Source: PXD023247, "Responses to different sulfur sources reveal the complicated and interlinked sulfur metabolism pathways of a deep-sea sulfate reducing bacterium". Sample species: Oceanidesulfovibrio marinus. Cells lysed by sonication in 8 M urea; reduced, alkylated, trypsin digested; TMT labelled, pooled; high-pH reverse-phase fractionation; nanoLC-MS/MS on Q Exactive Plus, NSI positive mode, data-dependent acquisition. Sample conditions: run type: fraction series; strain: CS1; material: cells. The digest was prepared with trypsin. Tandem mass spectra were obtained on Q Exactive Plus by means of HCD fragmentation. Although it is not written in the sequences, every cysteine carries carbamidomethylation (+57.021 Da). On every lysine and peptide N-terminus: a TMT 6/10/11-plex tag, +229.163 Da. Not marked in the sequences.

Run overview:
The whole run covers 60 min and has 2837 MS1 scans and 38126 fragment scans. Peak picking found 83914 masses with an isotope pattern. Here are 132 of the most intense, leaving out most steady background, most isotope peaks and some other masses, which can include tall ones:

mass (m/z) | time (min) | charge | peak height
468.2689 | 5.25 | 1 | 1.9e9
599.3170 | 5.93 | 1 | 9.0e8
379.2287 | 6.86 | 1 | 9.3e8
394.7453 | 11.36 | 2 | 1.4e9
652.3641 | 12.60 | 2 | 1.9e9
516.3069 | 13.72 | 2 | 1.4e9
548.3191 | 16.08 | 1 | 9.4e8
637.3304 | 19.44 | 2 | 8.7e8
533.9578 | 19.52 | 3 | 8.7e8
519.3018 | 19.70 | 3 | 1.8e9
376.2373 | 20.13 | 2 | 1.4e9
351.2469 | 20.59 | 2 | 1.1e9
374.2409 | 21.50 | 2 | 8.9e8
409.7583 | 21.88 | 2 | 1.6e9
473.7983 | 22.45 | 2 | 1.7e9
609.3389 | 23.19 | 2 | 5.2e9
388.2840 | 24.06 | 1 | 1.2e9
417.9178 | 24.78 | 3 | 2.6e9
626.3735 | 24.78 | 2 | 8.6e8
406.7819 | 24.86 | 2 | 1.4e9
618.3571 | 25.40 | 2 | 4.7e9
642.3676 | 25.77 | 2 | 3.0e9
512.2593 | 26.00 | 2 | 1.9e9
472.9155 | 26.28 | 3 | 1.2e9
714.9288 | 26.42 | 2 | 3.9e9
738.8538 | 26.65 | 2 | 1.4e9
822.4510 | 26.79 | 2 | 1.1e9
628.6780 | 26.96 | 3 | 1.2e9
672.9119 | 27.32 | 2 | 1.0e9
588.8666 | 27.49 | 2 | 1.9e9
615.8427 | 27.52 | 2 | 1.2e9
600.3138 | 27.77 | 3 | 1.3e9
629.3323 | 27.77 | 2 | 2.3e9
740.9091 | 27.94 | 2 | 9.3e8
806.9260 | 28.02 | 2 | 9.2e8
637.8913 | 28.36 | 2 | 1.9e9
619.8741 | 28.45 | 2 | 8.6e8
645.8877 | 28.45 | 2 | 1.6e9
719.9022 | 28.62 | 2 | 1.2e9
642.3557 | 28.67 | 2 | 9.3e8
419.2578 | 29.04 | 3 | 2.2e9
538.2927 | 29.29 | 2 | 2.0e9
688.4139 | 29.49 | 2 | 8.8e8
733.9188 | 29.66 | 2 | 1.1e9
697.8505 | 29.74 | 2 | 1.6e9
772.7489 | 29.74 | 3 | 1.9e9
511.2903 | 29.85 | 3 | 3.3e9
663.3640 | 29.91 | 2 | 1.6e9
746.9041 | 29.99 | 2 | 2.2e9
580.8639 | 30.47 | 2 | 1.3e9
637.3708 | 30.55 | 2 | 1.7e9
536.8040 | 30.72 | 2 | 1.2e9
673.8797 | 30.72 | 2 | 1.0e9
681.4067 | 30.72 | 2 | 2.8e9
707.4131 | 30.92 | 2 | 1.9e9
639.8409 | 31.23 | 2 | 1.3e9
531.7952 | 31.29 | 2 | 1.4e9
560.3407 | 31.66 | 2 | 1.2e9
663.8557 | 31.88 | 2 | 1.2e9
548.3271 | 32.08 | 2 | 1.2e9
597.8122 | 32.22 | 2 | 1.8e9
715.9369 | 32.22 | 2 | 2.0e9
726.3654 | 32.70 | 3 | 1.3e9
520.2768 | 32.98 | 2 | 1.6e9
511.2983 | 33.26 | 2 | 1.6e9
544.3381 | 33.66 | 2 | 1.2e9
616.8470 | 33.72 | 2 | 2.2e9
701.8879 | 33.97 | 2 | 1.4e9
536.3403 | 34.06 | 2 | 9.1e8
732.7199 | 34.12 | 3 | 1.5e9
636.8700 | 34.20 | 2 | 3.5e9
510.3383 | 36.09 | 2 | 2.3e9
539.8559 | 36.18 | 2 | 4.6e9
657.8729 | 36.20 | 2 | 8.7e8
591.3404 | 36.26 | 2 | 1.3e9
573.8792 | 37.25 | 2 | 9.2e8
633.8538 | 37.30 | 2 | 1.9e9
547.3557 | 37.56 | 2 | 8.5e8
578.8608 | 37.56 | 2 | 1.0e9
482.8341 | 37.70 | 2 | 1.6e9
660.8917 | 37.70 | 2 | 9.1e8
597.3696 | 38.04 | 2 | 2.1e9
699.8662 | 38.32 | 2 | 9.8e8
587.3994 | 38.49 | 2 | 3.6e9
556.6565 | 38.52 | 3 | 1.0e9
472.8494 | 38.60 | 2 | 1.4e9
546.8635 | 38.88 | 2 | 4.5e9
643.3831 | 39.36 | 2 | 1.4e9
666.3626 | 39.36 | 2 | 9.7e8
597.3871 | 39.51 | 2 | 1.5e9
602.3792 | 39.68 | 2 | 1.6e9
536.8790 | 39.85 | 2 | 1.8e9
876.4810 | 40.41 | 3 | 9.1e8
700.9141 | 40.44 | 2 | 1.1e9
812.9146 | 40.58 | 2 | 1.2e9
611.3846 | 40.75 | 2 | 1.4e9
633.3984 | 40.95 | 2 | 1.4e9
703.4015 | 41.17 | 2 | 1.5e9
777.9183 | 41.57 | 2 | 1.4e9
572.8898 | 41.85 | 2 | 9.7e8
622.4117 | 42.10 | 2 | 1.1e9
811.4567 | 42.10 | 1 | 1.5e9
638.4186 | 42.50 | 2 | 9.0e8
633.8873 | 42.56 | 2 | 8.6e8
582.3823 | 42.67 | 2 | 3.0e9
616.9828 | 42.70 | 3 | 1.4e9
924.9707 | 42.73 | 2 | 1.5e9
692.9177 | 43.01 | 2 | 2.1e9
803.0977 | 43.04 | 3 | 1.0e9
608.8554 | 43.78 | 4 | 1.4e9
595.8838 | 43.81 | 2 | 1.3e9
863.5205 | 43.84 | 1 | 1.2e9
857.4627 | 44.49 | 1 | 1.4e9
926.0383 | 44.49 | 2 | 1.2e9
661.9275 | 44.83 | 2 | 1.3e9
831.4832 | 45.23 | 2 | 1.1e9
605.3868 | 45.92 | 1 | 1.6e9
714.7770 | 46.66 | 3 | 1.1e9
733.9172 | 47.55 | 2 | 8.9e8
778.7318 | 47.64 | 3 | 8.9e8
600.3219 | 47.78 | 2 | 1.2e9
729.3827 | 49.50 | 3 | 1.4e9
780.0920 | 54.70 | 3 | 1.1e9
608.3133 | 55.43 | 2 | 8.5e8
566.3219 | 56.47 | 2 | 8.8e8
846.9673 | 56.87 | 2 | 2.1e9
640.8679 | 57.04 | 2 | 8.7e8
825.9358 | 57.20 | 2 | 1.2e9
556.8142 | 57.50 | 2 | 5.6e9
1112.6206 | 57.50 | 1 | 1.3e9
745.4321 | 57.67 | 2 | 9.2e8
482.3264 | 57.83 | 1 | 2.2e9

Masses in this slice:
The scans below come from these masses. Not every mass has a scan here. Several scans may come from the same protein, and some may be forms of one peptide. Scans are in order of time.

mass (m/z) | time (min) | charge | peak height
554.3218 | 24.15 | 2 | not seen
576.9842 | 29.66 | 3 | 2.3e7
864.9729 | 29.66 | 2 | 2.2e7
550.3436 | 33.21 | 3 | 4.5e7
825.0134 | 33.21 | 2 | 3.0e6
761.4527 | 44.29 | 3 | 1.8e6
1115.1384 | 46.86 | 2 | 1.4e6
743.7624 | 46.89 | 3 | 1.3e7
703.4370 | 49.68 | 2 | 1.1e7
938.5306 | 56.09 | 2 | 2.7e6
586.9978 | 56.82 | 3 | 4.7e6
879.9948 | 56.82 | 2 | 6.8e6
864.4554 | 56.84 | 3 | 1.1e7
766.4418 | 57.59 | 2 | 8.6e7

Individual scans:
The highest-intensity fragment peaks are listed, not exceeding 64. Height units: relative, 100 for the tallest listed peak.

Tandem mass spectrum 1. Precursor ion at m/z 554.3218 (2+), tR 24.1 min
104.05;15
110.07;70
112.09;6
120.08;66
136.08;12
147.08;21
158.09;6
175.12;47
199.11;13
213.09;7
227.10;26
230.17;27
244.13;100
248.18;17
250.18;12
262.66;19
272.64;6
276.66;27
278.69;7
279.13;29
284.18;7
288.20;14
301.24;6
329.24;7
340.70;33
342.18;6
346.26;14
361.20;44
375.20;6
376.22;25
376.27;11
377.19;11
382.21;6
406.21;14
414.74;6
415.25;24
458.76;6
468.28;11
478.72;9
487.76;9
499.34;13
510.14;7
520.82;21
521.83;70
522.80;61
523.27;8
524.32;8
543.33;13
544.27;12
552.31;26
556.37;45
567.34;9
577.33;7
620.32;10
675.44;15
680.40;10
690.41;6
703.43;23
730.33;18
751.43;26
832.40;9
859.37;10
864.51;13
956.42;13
Sequence: EIAHALPQ 95%
From: Bifunctional NAD(P)H-hydrate repair enzyme (nnrE, A0ABX6NKW3)
Assignments:
104.05;15 unknown
110.07;70 Imm-H
112.09;6 unknown
120.08;66 unknown
136.08;12 unknown
147.08;21 y1
158.09;6 unknown
175.12;47 unknown
199.11;13 unknown
213.09;7 unknown
227.10;26 y2-NH3
230.17;27 cleaved tag
244.13;100 y2
248.18;17 unknown
250.18;12 unknown
262.66;19 unknown
272.64;6 unknown
276.66;27 unknown
278.69;7 unknown
279.13;29 unknown
284.18;7 unknown
288.20;14 unknown
301.24;6 unknown
329.24;7 unknown
340.70;33 b4^2
342.18;6 unknown
346.26;14 unknown
361.20;44 unknown
375.20;6 unknown
376.22;25 b5^2
376.27;11 unknown
377.19;11 unknown
382.21;6 unknown
406.21;14 unknown
414.74;6 unknown
415.25;24 unknown
458.76;6 unknown
468.28;11 unknown
478.72;9 unknown
487.76;9 unknown
499.34;13 unknown
510.14;7 unknown
520.82;21 unknown
521.83;70 unknown
522.80;61 unknown
523.27;8 unknown
524.32;8 unknown
543.33;13 b3
544.27;12 unknown
552.31;26 unknown
556.37;45 unknown
567.34;9 unknown
577.33;7 unknown
620.32;10 unknown
675.44;15 unknown
680.40;10 b4
690.41;6 unknown
703.43;23 unknown
730.33;18 unknown
751.43;26 b5
832.40;9 unknown
859.37;10 unknown
864.51;13 b6
956.42;13 unknown

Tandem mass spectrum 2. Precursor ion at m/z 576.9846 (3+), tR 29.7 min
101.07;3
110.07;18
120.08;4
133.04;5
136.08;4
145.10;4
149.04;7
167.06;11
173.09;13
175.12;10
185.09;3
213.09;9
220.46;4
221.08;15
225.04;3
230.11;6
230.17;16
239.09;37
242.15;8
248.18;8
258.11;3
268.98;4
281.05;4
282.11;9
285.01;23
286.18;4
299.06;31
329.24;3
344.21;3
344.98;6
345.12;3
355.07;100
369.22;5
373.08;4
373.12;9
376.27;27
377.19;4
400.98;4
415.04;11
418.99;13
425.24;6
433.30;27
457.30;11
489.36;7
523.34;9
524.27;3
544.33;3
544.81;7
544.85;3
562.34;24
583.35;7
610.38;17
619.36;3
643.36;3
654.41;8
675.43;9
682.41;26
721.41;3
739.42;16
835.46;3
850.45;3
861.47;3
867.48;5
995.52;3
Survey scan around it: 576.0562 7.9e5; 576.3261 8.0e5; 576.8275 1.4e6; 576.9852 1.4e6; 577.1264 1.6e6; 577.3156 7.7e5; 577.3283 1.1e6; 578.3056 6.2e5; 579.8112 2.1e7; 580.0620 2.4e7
Sequence: VGAPGAPDCLEGK 99%
From: Bifunctional NAD(P)H-hydrate repair enzyme (nnrE, A0ABX6NKW3)
Assignments:
101.07;3 unknown
110.07;18 unknown
120.08;4 unknown
133.04;5 Imm-C(cam)
136.08;4 unknown
145.10;4 unknown
149.04;7 unknown
167.06;11 unknown
173.09;13 unknown
175.12;10 unknown
185.09;3 unknown
213.09;9 unknown
220.46;4 unknown
221.08;15 unknown
225.04;3 unknown
230.11;6 unknown
230.17;16 cleaved tag
239.09;37 unknown
242.15;8 unknown
248.18;8 unknown
258.11;3 unknown
268.98;4 unknown
281.05;4 unknown
282.11;9 unknown
285.01;23 unknown
286.18;4 unknown
299.06;31 unknown
329.24;3 b1
344.21;3 unknown
344.98;6 unknown
345.12;3 unknown
355.07;100 unknown
369.22;5 unknown
373.08;4 unknown
373.12;9 internal-PDC
376.27;27 y1
377.19;4 unknown
400.98;4 unknown
415.04;11 unknown
418.99;13 unknown
425.24;6 unknown
433.30;27 y2
457.30;11 b3
489.36;7 unknown
523.34;9 unknown
524.27;3 y7^2
544.33;3 y3-H2O
544.81;7 unknown
544.85;3 unknown
562.34;24 y3
583.35;7 unknown
610.38;17 unknown
619.36;3 unknown
643.36;3 unknown
654.41;8 a6
675.43;9 y4
682.41;26 b6
721.41;3 unknown
739.42;16 unknown
835.46;3 y5
850.45;3 unknown
861.47;3 unknown
867.48;5 unknown
995.52;3 unknown

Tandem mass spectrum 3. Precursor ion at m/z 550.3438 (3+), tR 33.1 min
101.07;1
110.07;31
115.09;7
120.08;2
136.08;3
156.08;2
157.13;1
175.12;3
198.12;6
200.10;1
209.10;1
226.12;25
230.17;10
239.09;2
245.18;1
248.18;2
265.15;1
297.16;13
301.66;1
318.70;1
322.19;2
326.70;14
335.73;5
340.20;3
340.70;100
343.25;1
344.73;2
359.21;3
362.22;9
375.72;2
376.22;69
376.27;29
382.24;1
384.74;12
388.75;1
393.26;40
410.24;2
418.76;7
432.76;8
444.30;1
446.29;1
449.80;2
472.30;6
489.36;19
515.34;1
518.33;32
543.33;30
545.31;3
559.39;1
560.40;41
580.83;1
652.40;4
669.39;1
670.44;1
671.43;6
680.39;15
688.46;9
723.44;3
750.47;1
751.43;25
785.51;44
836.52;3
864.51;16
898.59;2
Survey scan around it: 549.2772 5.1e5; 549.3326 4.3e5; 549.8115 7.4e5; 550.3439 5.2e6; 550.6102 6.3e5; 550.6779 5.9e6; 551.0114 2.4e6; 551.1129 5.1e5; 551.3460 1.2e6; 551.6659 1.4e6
Against scan 1, this peptide measures about 541.38 Da heavier. The peaks in common include that scan's b3, b4, b4^2, b5, b5^2 and b6. Moved by the same mass: scan 1's y1 to 688.46 (y4 here), y2 to 785.51 (y5 here).
Sequence: EIAHALPQALK 99%
From: Bifunctional NAD(P)H-hydrate repair enzyme (nnrE, A0ABX6NKW3)
Assignments:
101.07;1 Imm-Q
110.07;31 Imm-H
115.09;7 unknown
120.08;2 unknown
136.08;3 unknown
156.08;2 unknown
157.13;1 unknown
175.12;3 unknown
198.12;6 internal-PQ-CO
200.10;1 internal-QA
209.10;1 internal-AH
226.12;25 internal-PQ
230.17;10 cleaved tag
239.09;2 unknown
245.18;1 y2^2
248.18;2 unknown
265.15;1 unknown
297.16;13 internal-PQA
301.66;1 unknown
318.70;1 unknown
322.19;2 internal-IAH
326.70;14 unknown
335.73;5 unknown
340.20;3 unknown
340.70;100 b4^2
343.25;1 unknown
344.73;2 y4^2
359.21;3 b1
362.22;9 unknown
375.72;2 unknown
376.22;69 b5^2
376.27;29 y1
382.24;1 unknown
384.74;12 y5-NH3^2
388.75;1 unknown
393.26;40 y5^2
410.24;2 internal-ALPQ
418.76;7 unknown
432.76;8 b6^2
444.30;1 a2
446.29;1 unknown
449.80;2 y6^2
472.30;6 b2
489.36;19 y2
515.34;1 a3
518.33;32 unknown
543.33;30 b3
545.31;3 b8^2
559.39;1 unknown
560.40;41 y3
580.83;1 b9^2
652.40;4 a4
669.39;1 unknown
670.44;1 y4-H2O
671.43;6 y4-NH3
680.39;15 b4
688.46;9 y4
723.44;3 a5
750.47;1 unknown
751.43;25 b5
785.51;44 y5
836.52;3 a6
864.51;16 b6
898.59;2 y6

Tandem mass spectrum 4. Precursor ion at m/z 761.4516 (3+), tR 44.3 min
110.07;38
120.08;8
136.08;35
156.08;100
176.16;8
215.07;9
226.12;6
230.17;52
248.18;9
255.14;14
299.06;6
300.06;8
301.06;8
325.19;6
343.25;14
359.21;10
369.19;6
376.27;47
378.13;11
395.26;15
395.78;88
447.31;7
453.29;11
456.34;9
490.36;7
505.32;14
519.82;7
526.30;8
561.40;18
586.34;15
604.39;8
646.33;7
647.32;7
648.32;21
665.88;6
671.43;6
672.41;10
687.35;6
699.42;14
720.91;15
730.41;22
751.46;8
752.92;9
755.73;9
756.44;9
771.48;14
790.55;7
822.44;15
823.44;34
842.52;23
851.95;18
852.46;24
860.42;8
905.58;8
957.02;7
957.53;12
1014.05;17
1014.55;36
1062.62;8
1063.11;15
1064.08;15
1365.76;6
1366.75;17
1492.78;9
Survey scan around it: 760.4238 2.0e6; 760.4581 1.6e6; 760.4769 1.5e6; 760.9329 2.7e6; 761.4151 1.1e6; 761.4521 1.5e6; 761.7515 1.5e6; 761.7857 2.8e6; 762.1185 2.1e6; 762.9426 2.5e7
Sequence: LISEVAPQYFDGKK 99%
From: Tripartite tricarboxylate transporter substrate binding protein (DQK91_02585, A0A6P1ZQS4)
Assignments:
110.07;38 unknown
120.08;8 Imm-F
136.08;35 Imm-Y
156.08;100 unknown
176.16;8 unknown
215.07;9 unknown
226.12;6 unknown
230.17;52 cleaved tag
248.18;9 unknown
255.14;14 unknown
299.06;6 unknown
300.06;8 unknown
301.06;8 unknown
325.19;6 unknown
343.25;14 b1
359.21;10 unknown
369.19;6 unknown
376.27;47 y1
378.13;11 unknown
395.26;15 unknown
395.78;88 y3^2
447.31;7 unknown
453.29;11 y4^2
456.34;9 b2
490.36;7 unknown
505.32;14 unknown
519.82;7 unknown
526.30;8 unknown
561.40;18 unknown
586.34;15 unknown
604.39;8 unknown
646.33;7 unknown
647.32;7 unknown
648.32;21 unknown
665.88;6 unknown
671.43;6 unknown
672.41;10 b4
687.35;6 unknown
699.42;14 unknown
720.91;15 y8^2
730.41;22 unknown
751.46;8 unknown
752.92;9 unknown
755.73;9 unknown
756.44;9 y9^2
771.48;14 b5
790.55;7 y3
822.44;15 unknown
823.44;34 unknown
842.52;23 b6
851.95;18 unknown
852.46;24 unknown
860.42;8 unknown
905.58;8 y4
957.02;7 unknown
957.53;12 unknown
1014.05;17 unknown
1014.55;36 unknown
1062.62;8 unknown
1063.11;15 unknown
1064.08;15 unknown
1365.76;6 unknown
1366.75;17 unknown
1492.78;9 b11

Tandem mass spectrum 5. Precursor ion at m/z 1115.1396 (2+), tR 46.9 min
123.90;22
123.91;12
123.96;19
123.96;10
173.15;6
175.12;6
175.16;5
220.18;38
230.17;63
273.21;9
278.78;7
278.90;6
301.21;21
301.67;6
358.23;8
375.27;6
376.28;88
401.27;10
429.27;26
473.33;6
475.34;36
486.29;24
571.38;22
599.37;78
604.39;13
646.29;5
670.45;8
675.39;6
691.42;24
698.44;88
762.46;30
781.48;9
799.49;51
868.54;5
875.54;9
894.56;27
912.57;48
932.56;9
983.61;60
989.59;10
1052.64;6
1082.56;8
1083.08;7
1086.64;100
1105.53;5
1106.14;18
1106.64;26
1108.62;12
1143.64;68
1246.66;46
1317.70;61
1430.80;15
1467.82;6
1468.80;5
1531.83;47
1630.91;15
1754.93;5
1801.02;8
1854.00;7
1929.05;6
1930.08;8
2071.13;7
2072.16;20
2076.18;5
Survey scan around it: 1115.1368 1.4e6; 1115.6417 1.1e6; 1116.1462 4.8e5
Sequence: AGAGLVTIACPGGIASEVK 99%
From: Bifunctional NAD(P)H-hydrate repair enzyme (nnrE, A0ABX6NKW3)
Assignments:
123.90;22 unknown
123.91;12 unknown
123.96;19 unknown
123.96;10 unknown
173.15;6 unknown
175.12;6 unknown
175.16;5 unknown
220.18;38 unknown
230.17;63 cleaved tag
273.21;9 a1
278.78;7 unknown
278.90;6 unknown
301.21;21 b1
301.67;6 unknown
358.23;8 b2
375.27;6 unknown
376.28;88 y1
401.27;10 a3
429.27;26 b3
473.33;6 unknown
475.34;36 y2
486.29;24 b4
571.38;22 a5
599.37;78 b5
604.39;13 y3
646.29;5 unknown
670.45;8 a6
675.39;6 unknown
691.42;24 y4
698.44;88 b6
762.46;30 y5
781.48;9 b7-H2O
799.49;51 b7
868.54;5 unknown
875.54;9 y6
894.56;27 b8-H2O
912.57;48 b8
932.56;9 y7
983.61;60 b9
989.59;10 y8
1052.64;6 unknown
1082.56;8 unknown
1083.08;7 unknown
1086.64;100 y9
1105.53;5 unknown
1106.14;18 unknown
1106.64;26 unknown
1108.62;12 unknown
1143.64;68 b10
1246.66;46 y10
1317.70;61 y11
1430.80;15 y12
1467.82;6 b14
1468.80;5 unknown
1531.83;47 y13
1630.91;15 y14
1754.93;5 b17
1801.02;8 y16
1854.00;7 b18
1929.05;6 y18
1930.08;8 unknown
2071.13;7 unknown
2072.16;20 unknown
2076.18;5 unknown

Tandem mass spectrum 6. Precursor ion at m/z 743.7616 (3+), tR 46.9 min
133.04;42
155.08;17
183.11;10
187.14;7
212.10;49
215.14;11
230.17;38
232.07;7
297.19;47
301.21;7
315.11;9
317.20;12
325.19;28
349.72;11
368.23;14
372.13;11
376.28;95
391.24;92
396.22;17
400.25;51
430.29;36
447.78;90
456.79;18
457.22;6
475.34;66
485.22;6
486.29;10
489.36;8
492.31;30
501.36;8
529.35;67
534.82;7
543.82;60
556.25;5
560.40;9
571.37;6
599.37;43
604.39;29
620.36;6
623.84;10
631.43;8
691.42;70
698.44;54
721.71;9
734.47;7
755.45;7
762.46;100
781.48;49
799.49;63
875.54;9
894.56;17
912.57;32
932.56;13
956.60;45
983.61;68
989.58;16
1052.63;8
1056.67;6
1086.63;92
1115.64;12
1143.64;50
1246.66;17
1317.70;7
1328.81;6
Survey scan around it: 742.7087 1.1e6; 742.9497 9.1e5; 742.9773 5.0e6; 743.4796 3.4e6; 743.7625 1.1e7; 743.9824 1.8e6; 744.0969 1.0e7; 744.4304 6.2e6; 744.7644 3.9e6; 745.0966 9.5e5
The same neutral mass as scan 5, in a different charge state and at about the same time. Shared peaks include scan 5's y4, y5, y6, y7, y8, y9, y10 and y11.
Sequence: AGAGLVTIACPGGIASEVK 99%
From: Bifunctional NAD(P)H-hydrate repair enzyme (nnrE, A0ABX6NKW3)
Assignments:
133.04;42 Imm-C(cam)
155.08;17 internal-PG
183.11;10 unknown
187.14;7 internal-TI-CO
212.10;49 internal-PGG
215.14;11 internal-TI
230.17;38 cleaved tag
232.07;7 internal-AC
297.19;47 unknown
301.21;7 b1
315.11;9 internal-CPG
317.20;12 unknown
325.19;28 internal-PGGI
349.72;11 unknown
368.23;14 unknown
372.13;11 internal-CPGG
376.28;95 y1
391.24;92 unknown
396.22;17 internal-PGGIA
400.25;51 unknown
430.29;36 unknown
447.78;90 unknown
456.79;18 unknown
457.22;6 unknown
475.34;66 y2
485.22;6 unknown
486.29;10 b4
489.36;8 unknown
492.31;30 unknown
501.36;8 unknown
529.35;67 unknown
534.82;7 y9-H2O^2
543.82;60 y9^2
556.25;5 unknown
560.40;9 unknown
571.37;6 a5
599.37;43 b5
604.39;29 y3
620.36;6 unknown
623.84;10 y10^2
631.43;8 unknown
691.42;70 y4
698.44;54 b6
721.71;9 unknown
734.47;7 unknown
755.45;7 unknown
762.46;100 y5
781.48;49 b7-H2O
799.49;63 b7
875.54;9 y6
894.56;17 b8-H2O
912.57;32 b8
932.56;13 y7
956.60;45 unknown
983.61;68 b9
989.58;16 y8
1052.63;8 unknown
1056.67;6 unknown
1086.63;92 y9
1115.64;12 a10
1143.64;50 b10
1246.66;17 y10
1317.70;7 y11
1328.81;6 unknown

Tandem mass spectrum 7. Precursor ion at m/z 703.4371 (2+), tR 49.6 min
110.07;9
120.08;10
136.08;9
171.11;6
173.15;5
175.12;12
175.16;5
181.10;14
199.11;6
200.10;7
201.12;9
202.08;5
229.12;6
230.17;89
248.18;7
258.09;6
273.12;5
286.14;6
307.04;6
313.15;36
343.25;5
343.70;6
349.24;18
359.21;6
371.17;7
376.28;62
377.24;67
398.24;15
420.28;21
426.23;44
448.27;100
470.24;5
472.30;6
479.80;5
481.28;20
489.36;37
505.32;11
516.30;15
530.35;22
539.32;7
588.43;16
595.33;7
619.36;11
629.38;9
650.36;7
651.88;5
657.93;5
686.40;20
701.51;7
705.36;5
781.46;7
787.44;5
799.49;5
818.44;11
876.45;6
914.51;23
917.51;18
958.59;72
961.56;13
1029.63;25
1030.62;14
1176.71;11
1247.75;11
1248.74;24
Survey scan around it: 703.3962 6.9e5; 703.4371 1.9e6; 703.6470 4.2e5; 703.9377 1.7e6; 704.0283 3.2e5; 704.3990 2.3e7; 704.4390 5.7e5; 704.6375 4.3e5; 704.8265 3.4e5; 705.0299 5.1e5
Sequence: FAPCLVLK 99%
From: Bifunctional NAD(P)H-hydrate repair enzyme (nnrE, A0ABX6NKW3)
Assignments:
110.07;9 unknown
120.08;10 Imm-F
136.08;9 unknown
171.11;6 unknown
173.15;5 unknown
175.12;12 unknown
175.16;5 unknown
181.10;14 unknown
199.11;6 unknown
200.10;7 unknown
201.12;9 unknown
202.08;5 unknown
229.12;6 unknown
230.17;89 cleaved tag
248.18;7 unknown
258.09;6 internal-PC
273.12;5 unknown
286.14;6 unknown
307.04;6 unknown
313.15;36 unknown
343.25;5 unknown
343.70;6 unknown
349.24;18 a1
359.21;6 unknown
371.17;7 internal-PCL
376.28;62 y1
377.24;67 b1
398.24;15 unknown
420.28;21 a2
426.23;44 unknown
448.27;100 b2
470.24;5 internal-PCLV
472.30;6 unknown
479.80;5 y6^2
481.28;20 unknown
489.36;37 y2
505.32;11 unknown
516.30;15 unknown
530.35;22 unknown
539.32;7 unknown
588.43;16 y3
595.33;7 unknown
619.36;11 unknown
629.38;9 unknown
650.36;7 unknown
651.88;5 unknown
657.93;5 unknown
686.40;20 unknown
701.51;7 y4
705.36;5 b4
781.46;7 unknown
787.44;5 unknown
799.49;5 unknown
818.44;11 b5
876.45;6 unknown
914.51;23 unknown
917.51;18 b6
958.59;72 y6
961.56;13 unknown
1029.63;25 y7
1030.62;14 unknown
1176.71;11 unknown
1247.75;11 unknown
1248.74;24 unknown

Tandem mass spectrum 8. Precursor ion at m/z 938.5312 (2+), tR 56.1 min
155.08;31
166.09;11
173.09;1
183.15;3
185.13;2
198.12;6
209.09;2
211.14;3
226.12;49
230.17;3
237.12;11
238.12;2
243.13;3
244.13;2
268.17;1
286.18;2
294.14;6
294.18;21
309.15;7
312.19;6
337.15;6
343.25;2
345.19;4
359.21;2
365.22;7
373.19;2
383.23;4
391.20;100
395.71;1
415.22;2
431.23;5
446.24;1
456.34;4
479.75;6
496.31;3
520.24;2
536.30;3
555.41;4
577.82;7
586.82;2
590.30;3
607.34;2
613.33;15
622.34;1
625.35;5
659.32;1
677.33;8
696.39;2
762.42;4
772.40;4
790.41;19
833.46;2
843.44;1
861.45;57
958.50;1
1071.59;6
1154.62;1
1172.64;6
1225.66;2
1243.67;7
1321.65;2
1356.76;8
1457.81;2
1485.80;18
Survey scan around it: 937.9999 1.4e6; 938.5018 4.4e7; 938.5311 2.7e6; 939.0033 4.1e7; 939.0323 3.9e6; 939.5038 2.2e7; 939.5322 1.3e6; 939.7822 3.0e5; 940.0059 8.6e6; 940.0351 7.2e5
Sequence: IIVPFAPGGAVDFTSR 60%
From: Tripartite tricarboxylate transporter substrate binding protein (DQK91_02585, A0A6P1ZQS4), if the peptide is right
Assignments:
155.08;31 unknown
166.09;11 unknown
173.09;1 unknown
183.15;3 unknown
185.13;2 unknown
198.12;6 unknown
209.09;2 unknown
211.14;3 unknown
226.12;49 unknown
230.17;3 cleaved tag
237.12;11 unknown
238.12;2 unknown
243.13;3 unknown
244.13;2 unknown
268.17;1 unknown
286.18;2 unknown
294.14;6 unknown
294.18;21 unknown
309.15;7 unknown
312.19;6 unknown
337.15;6 unknown
343.25;2 b1
345.19;4 y3-H2O
359.21;2 unknown
365.22;7 unknown
373.19;2 unknown
383.23;4 unknown
391.20;100 unknown
395.71;1 unknown
415.22;2 unknown
431.23;5 unknown
446.24;1 unknown
456.34;4 b2
479.75;6 unknown
496.31;3 unknown
520.24;2 unknown
536.30;3 unknown
555.41;4 b3
577.82;7 unknown
586.82;2 unknown
590.30;3 unknown
607.34;2 unknown
613.33;15 unknown
622.34;1 unknown
625.35;5 unknown
659.32;1 unknown
677.33;8 unknown
696.39;2 unknown
762.42;4 unknown
772.40;4 unknown
790.41;19 unknown
833.46;2 unknown
843.44;1 unknown
861.45;57 unknown
958.50;1 unknown
1071.59;6 unknown
1154.62;1 unknown
1172.64;6 unknown
1225.66;2 unknown
1243.67;7 unknown
1321.65;2 y13
1356.76;8 unknown
1457.81;2 unknown
1485.80;18 unknown

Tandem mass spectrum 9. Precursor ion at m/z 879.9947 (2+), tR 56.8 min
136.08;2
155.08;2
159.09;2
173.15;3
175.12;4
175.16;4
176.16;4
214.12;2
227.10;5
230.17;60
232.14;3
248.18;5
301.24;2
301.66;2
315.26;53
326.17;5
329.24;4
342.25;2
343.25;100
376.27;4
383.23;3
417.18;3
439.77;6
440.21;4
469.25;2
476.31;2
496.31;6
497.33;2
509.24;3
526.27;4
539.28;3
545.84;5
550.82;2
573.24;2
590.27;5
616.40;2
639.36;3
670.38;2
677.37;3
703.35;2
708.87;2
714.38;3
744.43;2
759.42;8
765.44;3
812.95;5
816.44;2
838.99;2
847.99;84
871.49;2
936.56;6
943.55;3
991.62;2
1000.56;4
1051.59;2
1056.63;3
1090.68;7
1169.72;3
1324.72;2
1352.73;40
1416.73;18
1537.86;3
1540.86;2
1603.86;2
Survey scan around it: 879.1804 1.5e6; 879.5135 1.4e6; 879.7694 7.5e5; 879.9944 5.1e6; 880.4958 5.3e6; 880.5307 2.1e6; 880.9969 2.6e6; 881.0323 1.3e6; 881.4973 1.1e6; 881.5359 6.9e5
Sequence: IPGFDALLLGPGM[+15.9949]GR 99%
From: Bifunctional NAD(P)H-hydrate repair enzyme (nnrE, A0ABX6NKW3)
Assignments:
136.08;2 unknown
155.08;2 internal-PG
159.09;2 unknown
173.15;3 unknown
175.12;4 y1
175.16;4 unknown
176.16;4 unknown
214.12;2 unknown
227.10;5 unknown
230.17;60 cleaved tag
232.14;3 y2
248.18;5 unknown
301.24;2 unknown
301.66;2 unknown
315.26;53 a1
326.17;5 unknown
329.24;4 unknown
342.25;2 unknown
343.25;100 b1
376.27;4 unknown
383.23;3 unknown
417.18;3 internal-PGFD
439.77;6 unknown
440.21;4 unknown
469.25;2 y5-CH4SO
476.31;2 unknown
496.31;6 unknown
497.33;2 b3
509.24;3 unknown
526.27;4 y6-CH4SO
539.28;3 unknown
545.84;5 unknown
550.82;2 unknown
573.24;2 y6-NH3
590.27;5 y6
616.40;2 unknown
639.36;3 y7-CH4SO
670.38;2 unknown
677.37;3 unknown
703.35;2 y7
708.87;2 y14^2
714.38;3 unknown
744.43;2 unknown
759.42;8 b5
765.44;3 unknown
812.95;5 unknown
816.44;2 y8
838.99;2 unknown
847.99;84 precursor-CH4SO^2
871.49;2 precursor-NH3^2
936.56;6 y10-CH4SO
943.55;3 b7
991.62;2 unknown
1000.56;4 y10
1051.59;2 y11-CH4SO
1056.63;3 b8
1090.68;7 unknown
1169.72;3 b9
1324.72;2 unknown
1352.73;40 y14-CH4SO
1416.73;18 y14
1537.86;3 unknown
1540.86;2 unknown
1603.86;2 unknown

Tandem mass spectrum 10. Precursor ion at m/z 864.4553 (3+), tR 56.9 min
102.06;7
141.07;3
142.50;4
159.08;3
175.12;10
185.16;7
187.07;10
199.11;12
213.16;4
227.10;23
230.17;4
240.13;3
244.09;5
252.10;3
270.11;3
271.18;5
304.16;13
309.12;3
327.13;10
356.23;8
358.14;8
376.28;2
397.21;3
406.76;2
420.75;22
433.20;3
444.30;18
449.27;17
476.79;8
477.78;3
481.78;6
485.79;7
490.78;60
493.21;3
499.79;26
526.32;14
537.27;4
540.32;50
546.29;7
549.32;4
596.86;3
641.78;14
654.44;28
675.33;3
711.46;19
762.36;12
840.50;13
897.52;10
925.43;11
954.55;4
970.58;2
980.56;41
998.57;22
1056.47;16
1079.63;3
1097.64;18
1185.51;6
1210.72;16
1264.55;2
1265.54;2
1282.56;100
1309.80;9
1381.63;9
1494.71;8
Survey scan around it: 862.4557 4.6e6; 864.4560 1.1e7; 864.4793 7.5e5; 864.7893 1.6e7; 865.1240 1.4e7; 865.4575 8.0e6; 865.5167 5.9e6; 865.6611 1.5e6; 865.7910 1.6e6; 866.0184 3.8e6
Sequence: TLPLGEGTVLVPEMYSELEER 99%
From: Bifunctional NAD(P)H-hydrate repair enzyme (nnrE, A0ABX6NKW3)
Assignments:
102.06;7 Imm-E
141.07;3 internal-GT-H2O
142.50;4 unknown
159.08;3 internal-GT
175.12;10 y1
185.16;7 internal-VL-CO
187.07;10 internal-GE
199.11;12 internal-PE-CO
213.16;4 internal-VL
227.10;23 internal-PE
230.17;4 cleaved tag
240.13;3 unknown
244.09;5 internal-GEG
252.10;3 unknown
270.11;3 unknown
271.18;5 unknown
304.16;13 y2
309.12;3 unknown
327.13;10 unknown
356.23;8 unknown
358.14;8 internal-PEM
376.28;2 unknown
397.21;3 internal-PLGE
406.76;2 unknown
420.75;22 unknown
433.20;3 y3
444.30;18 b2
449.27;17 unknown
476.79;8 unknown
477.78;3 unknown
481.78;6 unknown
485.79;7 unknown
490.78;60 unknown
493.21;3 unknown
499.79;26 unknown
526.32;14 unknown
537.27;4 unknown
540.32;50 unknown
546.29;7 y4
549.32;4 unknown
596.86;3 unknown
641.78;14 y10^2
654.44;28 b4
675.33;3 y5
711.46;19 b5
762.36;12 y6
840.50;13 b6
897.52;10 b7
925.43;11 y7
954.55;4 unknown
970.58;2 a8
980.56;41 b8-H2O
998.57;22 b8
1056.47;16 y8
1079.63;3 b9-H2O
1097.64;18 b9
1185.51;6 y9
1210.72;16 b10
1264.55;2 y10-H2O
1265.54;2 y10-NH3
1282.56;100 y10
1309.80;9 b11
1381.63;9 y11
1494.71;8 y12

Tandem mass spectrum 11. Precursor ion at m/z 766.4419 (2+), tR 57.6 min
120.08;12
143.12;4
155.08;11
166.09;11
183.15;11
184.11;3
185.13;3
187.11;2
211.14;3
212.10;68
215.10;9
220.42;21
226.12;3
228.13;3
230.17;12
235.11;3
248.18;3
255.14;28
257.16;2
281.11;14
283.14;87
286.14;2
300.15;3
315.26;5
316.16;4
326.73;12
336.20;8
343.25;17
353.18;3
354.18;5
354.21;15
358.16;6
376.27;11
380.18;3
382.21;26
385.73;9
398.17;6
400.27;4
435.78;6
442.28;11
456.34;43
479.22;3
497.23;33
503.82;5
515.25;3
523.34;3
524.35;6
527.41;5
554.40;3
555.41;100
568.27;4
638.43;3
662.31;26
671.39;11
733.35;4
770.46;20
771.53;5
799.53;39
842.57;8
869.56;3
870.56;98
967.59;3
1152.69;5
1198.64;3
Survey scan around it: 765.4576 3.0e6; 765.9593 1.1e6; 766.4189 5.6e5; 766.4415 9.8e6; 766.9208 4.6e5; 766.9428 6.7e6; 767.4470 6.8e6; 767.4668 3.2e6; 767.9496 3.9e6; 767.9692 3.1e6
Sequence: IIVPFAPGGAVDF 99%
From: Tripartite tricarboxylate transporter substrate binding protein (DQK91_02585, A0A6P1ZQS4)
Assignments:
120.08;12 Imm-F
143.12;4 unknown
155.08;11 internal-PG
166.09;11 y1
183.15;11 unknown
184.11;3 unknown
185.13;3 unknown
187.11;2 internal-VD-CO
211.14;3 unknown
212.10;68 internal-PGG
215.10;9 internal-VD
220.42;21 unknown
226.12;3 internal-APG
228.13;3 internal-GAV
230.17;12 cleaved tag
235.11;3 unknown
248.18;3 unknown
255.14;28 unknown
257.16;2 unknown
281.11;14 y2
283.14;87 internal-APGG
286.14;2 internal-AVD
300.15;3 unknown
315.26;5 a1
316.16;4 internal-PFA
326.73;12 unknown
336.20;8 unknown
343.25;17 b1
353.18;3 unknown
354.18;5 unknown
354.21;15 unknown
358.16;6 unknown
376.27;11 unknown
380.18;3 y3
382.21;26 internal-PGGAV
385.73;9 unknown
398.17;6 unknown
400.27;4 unknown
435.78;6 unknown
442.28;11 unknown
456.34;43 b2
479.22;3 unknown
497.23;33 internal-PGGAVD
503.82;5 unknown
515.25;3 unknown
523.34;3 unknown
524.35;6 unknown
527.41;5 a3
554.40;3 unknown
555.41;100 b3
568.27;4 unknown
638.43;3 unknown
662.31;26 y7
671.39;11 unknown
733.35;4 y8
770.46;20 unknown
771.53;5 a5
799.53;39 b5
842.57;8 a6
869.56;3 unknown
870.56;98 b6
967.59;3 unknown
1152.69;5 b10
1198.64;3 unknown

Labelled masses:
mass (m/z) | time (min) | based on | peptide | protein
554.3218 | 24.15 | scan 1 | EIAHALPQ | nnrE
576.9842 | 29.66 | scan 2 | VGAPGAPDCLEGK | nnrE
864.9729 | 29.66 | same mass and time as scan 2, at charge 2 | VGAPGAPDCLEGK | nnrE
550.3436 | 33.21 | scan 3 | EIAHALPQALK | nnrE
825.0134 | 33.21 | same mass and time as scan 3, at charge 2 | EIAHALPQALK | nnrE
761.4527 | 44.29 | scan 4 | LISEVAPQYFDGKK | Tripartite tricarboxylate transporter substrate binding protein (A0A6P1ZQS4)
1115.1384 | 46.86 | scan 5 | AGAGLVTIACPGGIASEVK | nnrE
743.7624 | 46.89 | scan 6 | AGAGLVTIACPGGIASEVK | nnrE
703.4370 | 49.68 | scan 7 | FAPCLVLK | nnrE
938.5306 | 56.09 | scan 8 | IIVPFAPGGAVDFTSR (uncertain) | Tripartite tricarboxylate transporter substrate binding protein (A0A6P1ZQS4), if the peptide is right
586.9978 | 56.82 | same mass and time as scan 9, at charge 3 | IPGFDALLLGPGM[+15.9949]GR | nnrE
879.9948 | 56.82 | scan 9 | IPGFDALLLGPGM[+15.9949]GR | nnrE
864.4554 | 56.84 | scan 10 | TLPLGEGTVLVPEMYSELEER | nnrE
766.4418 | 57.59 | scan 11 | IIVPFAPGGAVDF | Tripartite tricarboxylate transporter substrate binding protein (A0A6P1ZQS4)

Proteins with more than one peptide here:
- Scans 1, 2, 3, 5, 6, 7, 9 and 10: 7 peptides of Bifunctional NAD(P)H-hydrate repair enzyme (nnrE, A0ABX6NKW3). These scans cover residues 56-68, 306-324, 332-367, 454-461 and 546-556 of its 574 residues.
- Scans 4 and 11: 2 peptides of Tripartite tricarboxylate transporter substrate binding protein (DQK91_02585, A0A6P1ZQS4). These scans cover residues 34-46 and 50-63 of its 316 residues. Scan 8 may belong here too.